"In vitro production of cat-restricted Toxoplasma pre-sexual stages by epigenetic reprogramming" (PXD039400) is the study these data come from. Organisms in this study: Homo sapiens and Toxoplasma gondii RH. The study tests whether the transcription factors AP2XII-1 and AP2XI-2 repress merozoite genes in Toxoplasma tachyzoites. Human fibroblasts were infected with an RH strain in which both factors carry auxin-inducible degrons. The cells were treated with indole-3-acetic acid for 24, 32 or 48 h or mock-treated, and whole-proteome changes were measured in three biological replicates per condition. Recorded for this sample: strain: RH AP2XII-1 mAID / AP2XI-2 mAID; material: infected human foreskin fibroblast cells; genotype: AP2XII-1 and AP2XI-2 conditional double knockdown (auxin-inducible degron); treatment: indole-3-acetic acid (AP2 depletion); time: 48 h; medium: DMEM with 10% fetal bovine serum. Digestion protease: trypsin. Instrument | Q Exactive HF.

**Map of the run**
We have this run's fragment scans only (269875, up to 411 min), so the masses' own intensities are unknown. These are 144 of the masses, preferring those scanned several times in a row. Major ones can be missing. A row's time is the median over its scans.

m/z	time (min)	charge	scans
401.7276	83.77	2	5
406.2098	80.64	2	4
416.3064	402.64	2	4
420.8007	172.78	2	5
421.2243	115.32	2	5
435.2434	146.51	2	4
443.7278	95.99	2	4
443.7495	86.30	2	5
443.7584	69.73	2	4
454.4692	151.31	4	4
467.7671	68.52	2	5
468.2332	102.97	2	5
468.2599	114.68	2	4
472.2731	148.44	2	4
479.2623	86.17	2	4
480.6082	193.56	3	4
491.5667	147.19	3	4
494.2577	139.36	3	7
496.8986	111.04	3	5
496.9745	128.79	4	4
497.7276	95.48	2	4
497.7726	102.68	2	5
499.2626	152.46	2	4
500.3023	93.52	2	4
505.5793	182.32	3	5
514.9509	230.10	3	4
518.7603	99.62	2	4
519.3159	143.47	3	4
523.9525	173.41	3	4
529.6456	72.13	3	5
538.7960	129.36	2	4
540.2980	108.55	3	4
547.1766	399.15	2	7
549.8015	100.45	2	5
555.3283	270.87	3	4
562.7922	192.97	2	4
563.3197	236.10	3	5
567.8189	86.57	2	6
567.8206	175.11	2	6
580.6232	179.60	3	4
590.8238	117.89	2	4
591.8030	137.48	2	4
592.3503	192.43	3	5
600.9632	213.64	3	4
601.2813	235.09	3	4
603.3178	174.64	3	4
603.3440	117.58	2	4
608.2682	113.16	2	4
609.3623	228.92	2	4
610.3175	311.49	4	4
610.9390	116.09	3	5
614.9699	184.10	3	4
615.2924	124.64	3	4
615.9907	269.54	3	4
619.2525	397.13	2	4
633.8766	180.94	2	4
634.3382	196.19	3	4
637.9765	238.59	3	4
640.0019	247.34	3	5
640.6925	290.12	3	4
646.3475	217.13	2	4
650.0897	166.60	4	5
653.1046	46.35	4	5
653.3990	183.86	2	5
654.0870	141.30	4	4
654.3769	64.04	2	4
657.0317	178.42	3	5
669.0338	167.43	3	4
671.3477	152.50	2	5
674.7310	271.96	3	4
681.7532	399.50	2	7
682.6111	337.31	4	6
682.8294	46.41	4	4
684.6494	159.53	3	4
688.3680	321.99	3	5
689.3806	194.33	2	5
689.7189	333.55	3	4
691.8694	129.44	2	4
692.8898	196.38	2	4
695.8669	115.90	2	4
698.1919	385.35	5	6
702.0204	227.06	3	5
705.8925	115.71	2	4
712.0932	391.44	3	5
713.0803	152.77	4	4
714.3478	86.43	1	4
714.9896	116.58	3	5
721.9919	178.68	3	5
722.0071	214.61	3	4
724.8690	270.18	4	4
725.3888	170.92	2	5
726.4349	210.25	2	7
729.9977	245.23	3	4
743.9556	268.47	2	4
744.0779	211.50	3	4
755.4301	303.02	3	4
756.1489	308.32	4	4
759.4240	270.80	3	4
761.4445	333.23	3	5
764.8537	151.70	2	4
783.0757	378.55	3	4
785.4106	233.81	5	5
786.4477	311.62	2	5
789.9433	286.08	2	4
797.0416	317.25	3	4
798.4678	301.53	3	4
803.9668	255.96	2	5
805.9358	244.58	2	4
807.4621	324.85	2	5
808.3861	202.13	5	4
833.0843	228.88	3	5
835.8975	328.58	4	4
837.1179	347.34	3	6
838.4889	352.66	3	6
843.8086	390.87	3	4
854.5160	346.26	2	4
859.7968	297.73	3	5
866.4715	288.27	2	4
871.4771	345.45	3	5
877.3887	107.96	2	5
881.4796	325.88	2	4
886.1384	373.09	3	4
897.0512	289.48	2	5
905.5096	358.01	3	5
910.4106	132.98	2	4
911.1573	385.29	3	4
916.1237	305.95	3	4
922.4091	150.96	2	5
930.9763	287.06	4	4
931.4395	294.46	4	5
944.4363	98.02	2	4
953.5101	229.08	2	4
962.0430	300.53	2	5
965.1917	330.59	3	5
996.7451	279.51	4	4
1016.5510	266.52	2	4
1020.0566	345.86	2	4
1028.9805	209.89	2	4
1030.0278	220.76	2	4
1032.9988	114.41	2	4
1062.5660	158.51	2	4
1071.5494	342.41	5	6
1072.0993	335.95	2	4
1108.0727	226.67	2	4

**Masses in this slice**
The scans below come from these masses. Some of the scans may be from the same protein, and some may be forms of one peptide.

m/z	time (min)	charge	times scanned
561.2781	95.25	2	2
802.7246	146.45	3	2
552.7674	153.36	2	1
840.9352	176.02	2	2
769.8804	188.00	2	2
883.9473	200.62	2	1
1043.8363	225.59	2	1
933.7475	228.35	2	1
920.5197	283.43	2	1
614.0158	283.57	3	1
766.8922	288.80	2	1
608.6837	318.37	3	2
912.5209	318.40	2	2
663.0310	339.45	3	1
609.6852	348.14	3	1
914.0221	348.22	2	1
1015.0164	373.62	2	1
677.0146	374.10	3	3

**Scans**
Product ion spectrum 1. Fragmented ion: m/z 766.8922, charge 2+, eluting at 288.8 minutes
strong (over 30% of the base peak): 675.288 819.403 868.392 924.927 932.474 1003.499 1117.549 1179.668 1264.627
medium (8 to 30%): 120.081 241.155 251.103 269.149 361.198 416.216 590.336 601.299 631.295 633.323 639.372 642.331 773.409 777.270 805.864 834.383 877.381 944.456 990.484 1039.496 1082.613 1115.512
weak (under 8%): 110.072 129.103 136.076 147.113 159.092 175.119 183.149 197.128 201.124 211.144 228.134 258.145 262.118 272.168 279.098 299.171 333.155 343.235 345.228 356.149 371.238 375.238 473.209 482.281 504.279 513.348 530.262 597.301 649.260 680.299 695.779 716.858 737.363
Peak annotations: y_1 +R at 175.119, y_3 +SL at 375.238, y_4 +E at 504.279, y_5 +E at 633.323, y_6 +W at 819.403, y_7 +L at 932.474, y_9 +NA at 1117.549, y_10 +F at 1264.627, b_2 +(+26)-LE at 269.149, b_3 +F at 416.216, b_4 +N at 530.262, b_5 +A at 601.299, a_2 at 241.155, internal NAL at 299.171, internal FNA at 333.155, imm(F) at 120.081, imm(W) at 159.092
Sequences that fit:
1) (+26)-LEFNALWEESLR, 85%

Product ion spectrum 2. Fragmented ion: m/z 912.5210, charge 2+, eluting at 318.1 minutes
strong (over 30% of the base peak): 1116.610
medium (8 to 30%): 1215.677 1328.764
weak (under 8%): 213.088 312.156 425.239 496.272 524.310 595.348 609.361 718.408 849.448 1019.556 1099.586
Peak annotations: y_6 at 718.408, y_7 +M at 849.448, y_9 +GL at 1019.556, y_10 +P at 1116.610, y_11 +V at 1215.677, y_12 +L at 1328.764, b_5 at 496.272, b_6 +L at 609.361, y_10-NH3 at 1099.586, internal PD at 213.088, internal PDV at 312.156, internal LPDV at 425.239, internal PDVLV at 524.310
Sequences that fit:
1) ALPDVLVPGLMSIETLR, 90%

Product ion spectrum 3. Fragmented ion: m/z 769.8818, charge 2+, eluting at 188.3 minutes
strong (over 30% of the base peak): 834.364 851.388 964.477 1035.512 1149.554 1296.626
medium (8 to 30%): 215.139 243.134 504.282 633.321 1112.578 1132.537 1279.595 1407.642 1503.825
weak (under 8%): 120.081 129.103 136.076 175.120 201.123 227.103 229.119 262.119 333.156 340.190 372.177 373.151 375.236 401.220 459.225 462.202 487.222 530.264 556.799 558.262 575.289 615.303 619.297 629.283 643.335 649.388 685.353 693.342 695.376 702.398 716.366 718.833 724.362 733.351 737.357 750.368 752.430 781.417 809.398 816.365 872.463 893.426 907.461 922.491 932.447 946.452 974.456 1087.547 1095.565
Compared with scan 1, the neutral mass is about 5.98 Da heavier. Shared peaks include that scan's y_1, y_3, y_4 and y_5.
Peak annotations: y_1 +R at 175.120, y_3 +SL at 375.236, y_4 +E at 504.282, y_5 +E at 633.321, y_6 +W(diox) at 851.388, y_7 +L at 964.477, y_8 +A at 1035.512, y_9 +N at 1149.554, y_10 +F at 1296.626, b_2 +LE at 243.134, b_5 +FNA at 575.289, y_6-NH3 at 834.364, y_9-NH3 at 1132.537, y_10-NH3 at 1279.595, b_4-NH3 at 487.222, b_5-NH3 at 558.262, a_2 at 215.139, internal SL at 201.123, internal FN at 262.119, internal FNA at 333.156, internal EFNA at 462.202, imm(F) at 120.081
Sequences that fit:
1) LEFNALW(diox)EESLR, 90%

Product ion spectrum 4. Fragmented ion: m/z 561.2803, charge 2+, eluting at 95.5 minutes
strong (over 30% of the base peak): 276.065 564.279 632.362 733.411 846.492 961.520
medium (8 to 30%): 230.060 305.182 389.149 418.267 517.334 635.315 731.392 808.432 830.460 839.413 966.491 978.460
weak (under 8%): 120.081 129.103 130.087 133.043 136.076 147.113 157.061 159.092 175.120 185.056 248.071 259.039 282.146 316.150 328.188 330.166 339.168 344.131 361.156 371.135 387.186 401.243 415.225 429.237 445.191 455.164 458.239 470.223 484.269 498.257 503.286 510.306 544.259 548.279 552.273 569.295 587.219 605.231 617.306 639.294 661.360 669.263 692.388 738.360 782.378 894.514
Peak annotations: y_1 +K at 147.113, y_3 +SA at 305.182, y_4 +L at 418.267, y_5 +V at 517.334, y_6 +D at 632.362, y_7 +T at 733.411, y_8 +L at 846.492, y_9 +D at 961.520, b_2 +C(cam)D at 276.065, b_3 +L at 389.149, y_1-H2O at 129.103, y_1-NH3 at 130.087, y_4-NH3 at 401.243, b_3-H2O at 371.135, b_5-H2O at 587.219, a_1 at 133.043, a_2 at 248.071, a_3 at 361.156, precursor-H2O²⁺ at 552.273, internal TDV at 316.150, internal DVL at 328.188, internal DLT at 330.166, internal LTDV at 429.237, internal DLTD at 445.191
Sequences that fit:
1) C(cam)DLTDVLSAK, 99%

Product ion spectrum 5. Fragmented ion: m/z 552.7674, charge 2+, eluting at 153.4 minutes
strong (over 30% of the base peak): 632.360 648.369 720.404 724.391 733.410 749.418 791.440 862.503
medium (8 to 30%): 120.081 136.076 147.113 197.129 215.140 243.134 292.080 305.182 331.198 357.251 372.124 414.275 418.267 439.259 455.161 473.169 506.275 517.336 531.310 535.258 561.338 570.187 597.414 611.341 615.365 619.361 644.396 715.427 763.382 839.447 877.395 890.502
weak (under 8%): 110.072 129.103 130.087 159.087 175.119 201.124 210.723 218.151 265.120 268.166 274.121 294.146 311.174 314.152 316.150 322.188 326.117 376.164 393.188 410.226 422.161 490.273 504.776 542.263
Compared with scan 4, this peptide measures about 17.03 Da lighter. Shared peaks include scan 4's y_1, y_3, y_4, y_5, y_6 and y_7. Shifted by that mass: scan 4's b_3 to 372.124.
Peak annotations: y_1 +K at 147.113, y_2 +A at 218.151, y_3 +S at 305.182, y_4 +L at 418.267, y_5 +V at 517.336, y_6 +D at 632.360, y_7 +T at 733.410, b_3 +C(pyrocam)DL at 372.124, b_4 +T at 473.169, y_1-H2O at 129.103, y_1-NH3 at 130.087, y_2-NH3 at 201.124, b_4-H2O at 455.161, b_5-H2O at 570.187, internal TDV at 316.150
Sequences that fit:
1) C(pyrocam)DLTDVLSAK, 70%

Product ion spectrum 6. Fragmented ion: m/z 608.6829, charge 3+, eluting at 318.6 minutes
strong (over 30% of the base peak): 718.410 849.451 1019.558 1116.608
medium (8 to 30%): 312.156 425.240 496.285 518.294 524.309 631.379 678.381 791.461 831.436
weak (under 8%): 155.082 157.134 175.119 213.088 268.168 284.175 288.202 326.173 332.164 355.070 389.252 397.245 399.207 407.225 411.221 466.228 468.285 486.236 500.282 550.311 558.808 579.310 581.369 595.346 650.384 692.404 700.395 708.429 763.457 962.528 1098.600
The same neutral mass as scan 2, at another charge and at about the same time. Shared peaks include that scan's y_6, y_7, y_9 and y_10.
Peak annotations: y_1 +R at 175.119, y_2 +L at 288.202, y_3 +T at 389.252, y_4 +E at 518.294, y_5 +I at 631.379, y_6 +S at 718.410, y_7 +M at 849.451, y_8 +L at 962.528, y_9 +G at 1019.558, y_10 +P at 1116.608, y_10²⁺ at 558.808, b_7 at 708.429, y_4-H2O at 500.282, y_6-H2O at 700.395, y_7-H2O at 831.436, y_10-H2O at 1098.600, a_2 at 157.134, internal PG at 155.082, internal PD at 213.088, internal PGL at 268.168, internal PDV at 312.156, internal LPD at 326.173, internal LMS at 332.164, internal PGLM at 399.207, internal LPDV at 425.240, internal PGLMS at 486.236, internal PDVLV at 524.309
Sequences that fit:
1) ALPDVLVPGLMSIETLR, 98%

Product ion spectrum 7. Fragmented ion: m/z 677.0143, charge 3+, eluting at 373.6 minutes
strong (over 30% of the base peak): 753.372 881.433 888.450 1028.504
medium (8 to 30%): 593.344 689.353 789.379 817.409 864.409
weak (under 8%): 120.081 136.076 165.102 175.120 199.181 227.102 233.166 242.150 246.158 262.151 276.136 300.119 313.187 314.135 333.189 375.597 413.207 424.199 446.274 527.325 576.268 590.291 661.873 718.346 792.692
Peak annotations: y_1 +R at 175.120, y_2 +S at 262.151, y_3 +A at 333.189, y_4 +L at 446.274, y_5 +F at 593.344, y_6 +C(cam) at 753.372, y_7 +Q at 881.433, y_8 +F at 1028.504, b_4 at 413.207, b_5 +Y at 576.268, b_6 +L at 689.353, b_7 +Q at 817.409, b_8 +A at 888.450, y_7-NH3 at 864.409, internal PE at 227.102, internal LQ at 242.150, internal FQ at 276.136, internal LQA at 313.187, internal PES at 314.135, internal PESYLQ at 718.346, imm(F) at 120.081, imm(Y) at 136.076
Sequences that fit:
1) VPESYLQAIFQC(cam)FLASR, 99%

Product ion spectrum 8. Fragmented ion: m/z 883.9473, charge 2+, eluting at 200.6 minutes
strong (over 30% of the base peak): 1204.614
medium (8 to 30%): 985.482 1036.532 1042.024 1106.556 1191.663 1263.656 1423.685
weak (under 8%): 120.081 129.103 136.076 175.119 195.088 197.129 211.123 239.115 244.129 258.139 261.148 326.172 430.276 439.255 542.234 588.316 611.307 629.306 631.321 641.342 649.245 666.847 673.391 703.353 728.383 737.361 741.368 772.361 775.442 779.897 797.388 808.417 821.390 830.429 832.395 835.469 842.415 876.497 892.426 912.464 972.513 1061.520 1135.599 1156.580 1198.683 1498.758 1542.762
Peak annotations: y_8 at 876.497, y_9 +C(cam) at 1036.532, y_10 +V at 1135.599, y_12 +GA at 1263.656, y_13 +C(cam) at 1423.685, b_3 +SGV at 244.129, y_1-H2O at 129.103, b_6-H2O at 542.234
Sequences that fit:
1) SGVVC(cam)GAVC(cam)TTLETLAK as its M+1 isotope, 90%

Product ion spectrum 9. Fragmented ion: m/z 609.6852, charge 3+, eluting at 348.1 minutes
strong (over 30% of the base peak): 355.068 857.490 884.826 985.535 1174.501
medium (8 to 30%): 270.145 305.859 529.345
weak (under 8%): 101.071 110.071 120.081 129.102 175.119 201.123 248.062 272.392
Peak annotations: y_1 +R at 175.119, y_4 +LLQ at 529.345, y_7 +EAQ at 857.490, y_8 +Q at 985.535, b_3-H2O at 270.145, internal SL at 201.123, imm(Q) at 101.071
Sequences that fit:
1) SSLLSLLQQEAQLLQR, 90%

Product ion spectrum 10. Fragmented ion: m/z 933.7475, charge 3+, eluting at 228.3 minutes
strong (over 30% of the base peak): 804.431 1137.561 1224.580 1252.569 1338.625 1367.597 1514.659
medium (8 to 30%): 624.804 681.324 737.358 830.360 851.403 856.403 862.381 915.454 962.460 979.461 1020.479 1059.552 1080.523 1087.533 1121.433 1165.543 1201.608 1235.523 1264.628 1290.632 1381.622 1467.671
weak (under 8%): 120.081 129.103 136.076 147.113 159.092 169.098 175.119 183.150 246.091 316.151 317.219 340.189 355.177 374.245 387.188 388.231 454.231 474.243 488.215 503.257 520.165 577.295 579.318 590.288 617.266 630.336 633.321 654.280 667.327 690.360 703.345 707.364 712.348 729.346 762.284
Peak annotations: -
Sequences that fit: no confident match
Part of the spectrum fits: NMNC(cam)IEMGGNPLENSGFEPGAFDGLK, charge 3, m/z 933.41; its peaks: y_1 at 147.113, b_2 at 246.091, y_3 at 317.219, b_4 at 520.165, y_11 at 1137.561, y_13 at 1338.625, y_14 at 1467.671

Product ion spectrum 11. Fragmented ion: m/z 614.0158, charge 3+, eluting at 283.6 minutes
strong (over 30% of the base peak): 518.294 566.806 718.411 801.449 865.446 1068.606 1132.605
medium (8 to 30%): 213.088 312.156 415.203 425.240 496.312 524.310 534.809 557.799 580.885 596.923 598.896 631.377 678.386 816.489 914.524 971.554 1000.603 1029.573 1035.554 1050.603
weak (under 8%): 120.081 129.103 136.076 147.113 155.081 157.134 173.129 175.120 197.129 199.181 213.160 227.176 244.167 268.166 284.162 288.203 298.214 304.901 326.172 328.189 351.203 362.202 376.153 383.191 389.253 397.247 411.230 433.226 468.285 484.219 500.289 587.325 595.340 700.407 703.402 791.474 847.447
Relative to scan 2, this peptide measures about 16.00 Da heavier. Shared peaks include that scan's y_6. Shifted by that mass: that scan's y_7 to 865.446, y_9 to 1035.554, y_10 to 1132.605.
Peak annotations: y_1 +R at 175.120, y_2 +L at 288.203, y_3 +T at 389.253, y_4 +E at 518.294, y_5 +I at 631.377, y_6 +S at 718.411, y_7 +M(ox) at 865.446, y_7²⁺ at 433.226, y_9 +GL at 1035.554, y_10 +P at 1132.605, y_10²⁺ at 566.806, y_4-H2O at 500.289, y_6-H2O at 700.407, y_7-CH4SO at 801.449, y_9-CH4SO at 971.554, y_10-CH4SO at 1068.606, y_10-CH4SO²⁺ at 534.809, y_10-H2O²⁺ at 557.799, a_2 at 157.134, internal PG at 155.081, internal VP at 197.129, internal PD at 213.088, internal VL at 213.160, internal PGL at 268.166, internal PDV at 312.156, internal LPD at 326.172, internal DVL at 328.189, internal PGLM(ox) at 415.203, internal LPDV at 425.240, internal PDVLV at 524.310
Sequences that fit:
1) ALPDVLVPGLM(ox)SIETLR, 98%

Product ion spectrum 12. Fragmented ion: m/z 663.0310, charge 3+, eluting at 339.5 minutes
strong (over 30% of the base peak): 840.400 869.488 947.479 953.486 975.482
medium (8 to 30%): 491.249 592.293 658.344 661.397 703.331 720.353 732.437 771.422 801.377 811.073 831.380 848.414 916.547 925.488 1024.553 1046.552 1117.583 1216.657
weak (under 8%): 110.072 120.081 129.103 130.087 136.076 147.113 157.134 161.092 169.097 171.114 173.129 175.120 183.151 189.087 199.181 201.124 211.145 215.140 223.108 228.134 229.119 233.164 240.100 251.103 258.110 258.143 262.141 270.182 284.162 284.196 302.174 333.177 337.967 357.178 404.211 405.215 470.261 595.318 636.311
Peak annotations: y_1 +K at 147.113, y_2 +D at 262.141, y_3 +A at 333.177, y_4 +A at 404.211, y_5 +S at 491.249, y_6 +T at 592.293, y_7 +Q at 720.353, y_8 +Q at 848.414, y_9 +V at 947.479, y_10 +V at 1046.552, y_11 +A at 1117.583, y_12 +V at 1216.657, b_2 +ST at 189.087, b_3 +I at 302.174, b_6 +VEQ at 658.344, b_7 +I at 771.422, y_1-H2O at 129.103, y_1-NH3 at 130.087, y_7-NH3 at 703.331, y_8-NH3 at 831.380, b_3-H2O at 284.162, a_2 at 161.092, internal VA at 171.114, internal VE-CO at 201.124, internal TI at 215.140, internal VQ at 228.134, internal VE at 229.119, internal EQ-H2O at 240.100, internal EQ at 258.110, internal VAV at 270.182, internal IVA at 284.196, internal VEQ at 357.178, internal IVEQ at 470.261
Sequences that fit:
1) STIVEQIVAVVQQTSAADK, 99%

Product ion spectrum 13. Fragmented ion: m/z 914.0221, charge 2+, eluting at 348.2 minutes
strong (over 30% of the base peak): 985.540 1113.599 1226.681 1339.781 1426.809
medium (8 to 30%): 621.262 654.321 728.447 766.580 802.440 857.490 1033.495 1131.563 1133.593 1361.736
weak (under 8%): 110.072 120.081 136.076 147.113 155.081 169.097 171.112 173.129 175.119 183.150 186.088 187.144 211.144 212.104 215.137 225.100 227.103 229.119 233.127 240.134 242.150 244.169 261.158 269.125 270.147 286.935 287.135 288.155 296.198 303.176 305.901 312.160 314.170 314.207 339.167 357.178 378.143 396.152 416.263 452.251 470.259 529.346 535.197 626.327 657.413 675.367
The same neutral mass as scan 9, in a different charge state and at about the same time. The peaks in common include scan 9's y_1, y_4, y_7 and y_8.
Peak annotations: y_1 +R at 175.119, y_2 +Q at 303.176, y_3 +L at 416.263, y_4 +L at 529.346, y_5 +Q at 657.413, y_6 +A at 728.447, y_7 +E at 857.490, y_8 +Q at 985.540, y_9 +Q at 1113.599, y_10 +L at 1226.681, y_11 +L at 1339.781, y_12 +S at 1426.809, b_3 +SSL at 288.155, b_3-H2O at 270.147, b_5-H2O at 470.259, internal LQ at 242.150, internal SLL-H2O at 296.198, internal SLL at 314.207
Sequences that fit:
1) SSLLSLLQQEAQLLQR, 99%

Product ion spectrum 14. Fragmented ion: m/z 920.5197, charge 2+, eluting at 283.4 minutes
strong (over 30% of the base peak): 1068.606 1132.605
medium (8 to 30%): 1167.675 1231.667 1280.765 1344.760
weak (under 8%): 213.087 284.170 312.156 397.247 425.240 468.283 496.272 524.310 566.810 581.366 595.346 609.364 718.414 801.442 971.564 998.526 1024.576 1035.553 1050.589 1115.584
The same neutral mass as scan 11, in a different charge state and at about the same time. Shared peaks include scan 11's y_6, y_9, y_10 and y_10²⁺.
Peak annotations: y_6 at 718.414, y_9 +GLM(ox) at 1035.553, y_10 +P at 1132.605, y_10²⁺ at 566.810, y_11 +V at 1231.667, y_12 +L at 1344.760, b_5 at 496.272, b_6 +L at 609.364, y_10-CH4SO at 1068.606, y_10-NH3 at 1115.584, y_11-CH4SO at 1167.675, y_12-CH4SO at 1280.765, a_5 at 468.283, a_6 at 581.366, internal PDV at 312.156, internal LPDV at 425.240, internal PDVLV at 524.310
Sequences that fit:
1) ALPDVLVPGLM(ox)SIETLR, 90%

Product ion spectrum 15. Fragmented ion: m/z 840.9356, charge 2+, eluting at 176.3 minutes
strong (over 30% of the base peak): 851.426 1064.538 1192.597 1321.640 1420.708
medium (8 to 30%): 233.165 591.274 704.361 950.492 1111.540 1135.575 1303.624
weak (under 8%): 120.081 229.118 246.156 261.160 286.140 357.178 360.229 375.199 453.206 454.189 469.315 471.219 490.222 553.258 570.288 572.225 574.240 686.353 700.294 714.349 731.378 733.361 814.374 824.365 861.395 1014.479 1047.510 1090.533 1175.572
Peak annotations: y_2 +AR at 246.156, y_3 +E at 375.199, y_4 +D at 490.222, y_5 +T at 591.274, y_6 +I at 704.361, y_7 +F at 851.426, y_8 +V at 950.492, y_9 +N at 1064.538, y_10 +A at 1135.575, y_11 +G at 1192.597, y_12 +E at 1321.640, y_13 +V at 1420.708, b_2 +FI at 261.160, b_3 +V at 360.229, b_7 at 731.378, y_6-H2O at 686.353, y_9-NH3 at 1047.510, y_11-NH3 at 1175.572, y_12-H2O at 1303.624, b_7-NH3 at 714.349, a_2 at 233.165, internal VE at 229.118, internal VEG at 286.140, internal VEGA at 357.178, imm(F) at 120.081
Sequences that fit:
1) FIVEGANVFITDEAR, 99%

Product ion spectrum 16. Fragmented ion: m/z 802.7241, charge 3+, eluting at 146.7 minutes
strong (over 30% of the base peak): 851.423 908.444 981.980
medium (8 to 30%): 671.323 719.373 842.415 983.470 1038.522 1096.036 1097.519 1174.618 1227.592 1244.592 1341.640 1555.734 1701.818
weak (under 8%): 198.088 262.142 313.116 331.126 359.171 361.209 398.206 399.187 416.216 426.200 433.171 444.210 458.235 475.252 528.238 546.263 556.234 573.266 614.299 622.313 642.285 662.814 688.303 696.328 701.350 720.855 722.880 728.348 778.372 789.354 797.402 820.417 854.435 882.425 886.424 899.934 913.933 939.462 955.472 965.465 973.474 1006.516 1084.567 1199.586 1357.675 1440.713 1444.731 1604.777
Peak annotations: y_2 +DK at 262.142, y_3 +V at 361.209, y_4 +N at 475.252, y_6 +PF at 719.373, y_7 +T at 820.417, y_9 +SV at 1006.516, y_11 +PA at 1174.618, y_14²⁺ +GGR at 722.880, y_15 +C(cam) at 1604.777, y_16²⁺ +P at 851.423, y_17²⁺ +N at 908.444, y_18²⁺ +F at 981.980, y_19²⁺ +L at 1038.522, y_20²⁺ +D at 1096.036, b_4 at 331.126, b_5 +L at 444.210, y_16-H2O²⁺ at 842.415, y_17-NH3²⁺ at 899.934, y_18-NH3²⁺ at 973.474, b_3-H2O at 198.088, b_4-H2O at 313.116, b_5-H2O at 426.200, b_6-H2O at 573.266, a_5 at 416.216, internal FNP at 359.171, internal PC(cam)GGR at 528.238
Sequences that fit:
1) GSADLFNPC(cam)GGRPASVTPFNVDK, 99%

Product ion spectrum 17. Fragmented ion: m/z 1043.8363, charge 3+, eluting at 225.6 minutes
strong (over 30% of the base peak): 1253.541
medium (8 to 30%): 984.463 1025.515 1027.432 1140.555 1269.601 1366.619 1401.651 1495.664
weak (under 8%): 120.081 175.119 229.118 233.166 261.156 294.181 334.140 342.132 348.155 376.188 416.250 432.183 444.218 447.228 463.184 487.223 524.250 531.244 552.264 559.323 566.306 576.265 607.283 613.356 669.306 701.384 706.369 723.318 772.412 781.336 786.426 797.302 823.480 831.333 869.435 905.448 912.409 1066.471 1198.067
Peak annotations: -
Sequences that fit: no reliable match

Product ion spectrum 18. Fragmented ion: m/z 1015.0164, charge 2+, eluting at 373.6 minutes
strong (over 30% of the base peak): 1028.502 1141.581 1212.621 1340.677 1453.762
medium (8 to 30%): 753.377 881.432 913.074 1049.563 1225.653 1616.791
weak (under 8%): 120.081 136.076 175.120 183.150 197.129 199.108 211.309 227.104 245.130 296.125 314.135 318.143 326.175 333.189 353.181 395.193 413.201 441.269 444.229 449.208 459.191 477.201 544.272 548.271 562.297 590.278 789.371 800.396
Same neutral mass as scan 7, in a different charge state and at about the same time. Recurring here: scan 7's b_4, y_1, y_3, y_6, y_7 and y_8.
Peak annotations: y_1 +R at 175.120, y_3 +AS at 333.189, y_6 +C(cam)FL at 753.377, y_7 +Q at 881.432, y_8 +F at 1028.502, y_9 +I at 1141.581, y_10 +A at 1212.621, y_11 +Q at 1340.677, y_12 +L at 1453.762, b_2 +VP at 197.129, b_3 +E at 326.175, b_4 +S at 413.201, y_9-H2O²⁺ at 562.297, b_4-H2O at 395.193, b_7-NH3 at 800.396, internal PE-CO at 199.108, internal PE at 227.104, internal PES-H2O at 296.125, internal PES at 314.135, internal PESY at 477.201, imm(F) at 120.081, imm(Y) at 136.076
Sequences that fit:
1) VPESYLQAIFQC(cam)FLASR, 99%

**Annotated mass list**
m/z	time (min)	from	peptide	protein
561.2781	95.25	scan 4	C(cam)DLTDVLSAK	Glutamate/leucine/phenylalanine/valine dehydrogenase family protein (A0A125YQU5)
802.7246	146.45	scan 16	GSADLFNPC(cam)GGRPASVTPFNVDK	Glutamate/leucine/phenylalanine/valine dehydrogenase family protein (A0A125YQU5)
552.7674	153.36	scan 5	C(pyrocam)DLTDVLSAK (uncertain)	Glutamate/leucine/phenylalanine/valine dehydrogenase family protein (A0A125YQU5), if the peptide is right
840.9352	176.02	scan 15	FIVEGANVFITDEAR	Glutamate/leucine/phenylalanine/valine dehydrogenase family protein (A0A125YQU5)
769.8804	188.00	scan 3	LEFNALW(diox)EESLR	Glutamate/leucine/phenylalanine/valine dehydrogenase family protein (A0A125YQU5)
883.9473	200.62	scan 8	SGVVC(cam)GAVC(cam)TTLETLAK as its M+1 isotope	SCY kinase-related protein (Incomplete catalytic triad) (V4Z3I2)
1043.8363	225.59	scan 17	unassigned	-
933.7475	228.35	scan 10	unassigned	-
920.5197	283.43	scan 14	ALPDVLVPGLM(ox)SIETLR	Glutamate/leucine/phenylalanine/valine dehydrogenase family protein (A0A125YQU5)
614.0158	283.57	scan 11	ALPDVLVPGLM(ox)SIETLR	Glutamate/leucine/phenylalanine/valine dehydrogenase family protein (A0A125YQU5)
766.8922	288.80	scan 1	(+26)-LEFNALWEESLR	Glutamate/leucine/phenylalanine/valine dehydrogenase family protein (A0A125YQU5)
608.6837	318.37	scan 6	ALPDVLVPGLMSIETLR	Glutamate/leucine/phenylalanine/valine dehydrogenase family protein (A0A125YQU5)
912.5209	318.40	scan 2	ALPDVLVPGLMSIETLR	Glutamate/leucine/phenylalanine/valine dehydrogenase family protein (A0A125YQU5)
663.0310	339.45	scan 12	STIVEQIVAVVQQTSAADK	SCY kinase-related protein (Incomplete catalytic triad) (V4Z3I2)
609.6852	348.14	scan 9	SSLLSLLQQEAQLLQR	SCY kinase-related protein (Incomplete catalytic triad) (V4Z3I2)
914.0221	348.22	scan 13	SSLLSLLQQEAQLLQR	SCY kinase-related protein (Incomplete catalytic triad) (V4Z3I2)
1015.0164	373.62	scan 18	VPESYLQAIFQC(cam)FLASR	Glutamate/leucine/phenylalanine/valine dehydrogenase family protein (A0A125YQU5)
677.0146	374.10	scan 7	VPESYLQAIFQC(cam)FLASR	Glutamate/leucine/phenylalanine/valine dehydrogenase family protein (A0A125YQU5)

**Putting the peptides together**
- Scans 1, 2, 3, 4, 6, 7, 11, 14, 15, 16 and 18: 6 peptides of Glutamate/leucine/phenylalanine/valine dehydrogenase family protein (TGVEG_249390, A0A125YQU5, Toxoplasma gondii). These scans cover residues 960-982, 994-1008, 1080-1091, 1097-1106, 1134-1150 and 1153-1169 of its 1206 residues. Scan 5 may belong here too.
- Scans 8, 9, 12 and 13: 3 peptides of SCY kinase-related protein (Incomplete catalytic triad) (BN1205_053380, V4Z3I2, Toxoplasma gondii). These scans cover residues 66-81 and 561-596 of its 1065 residues.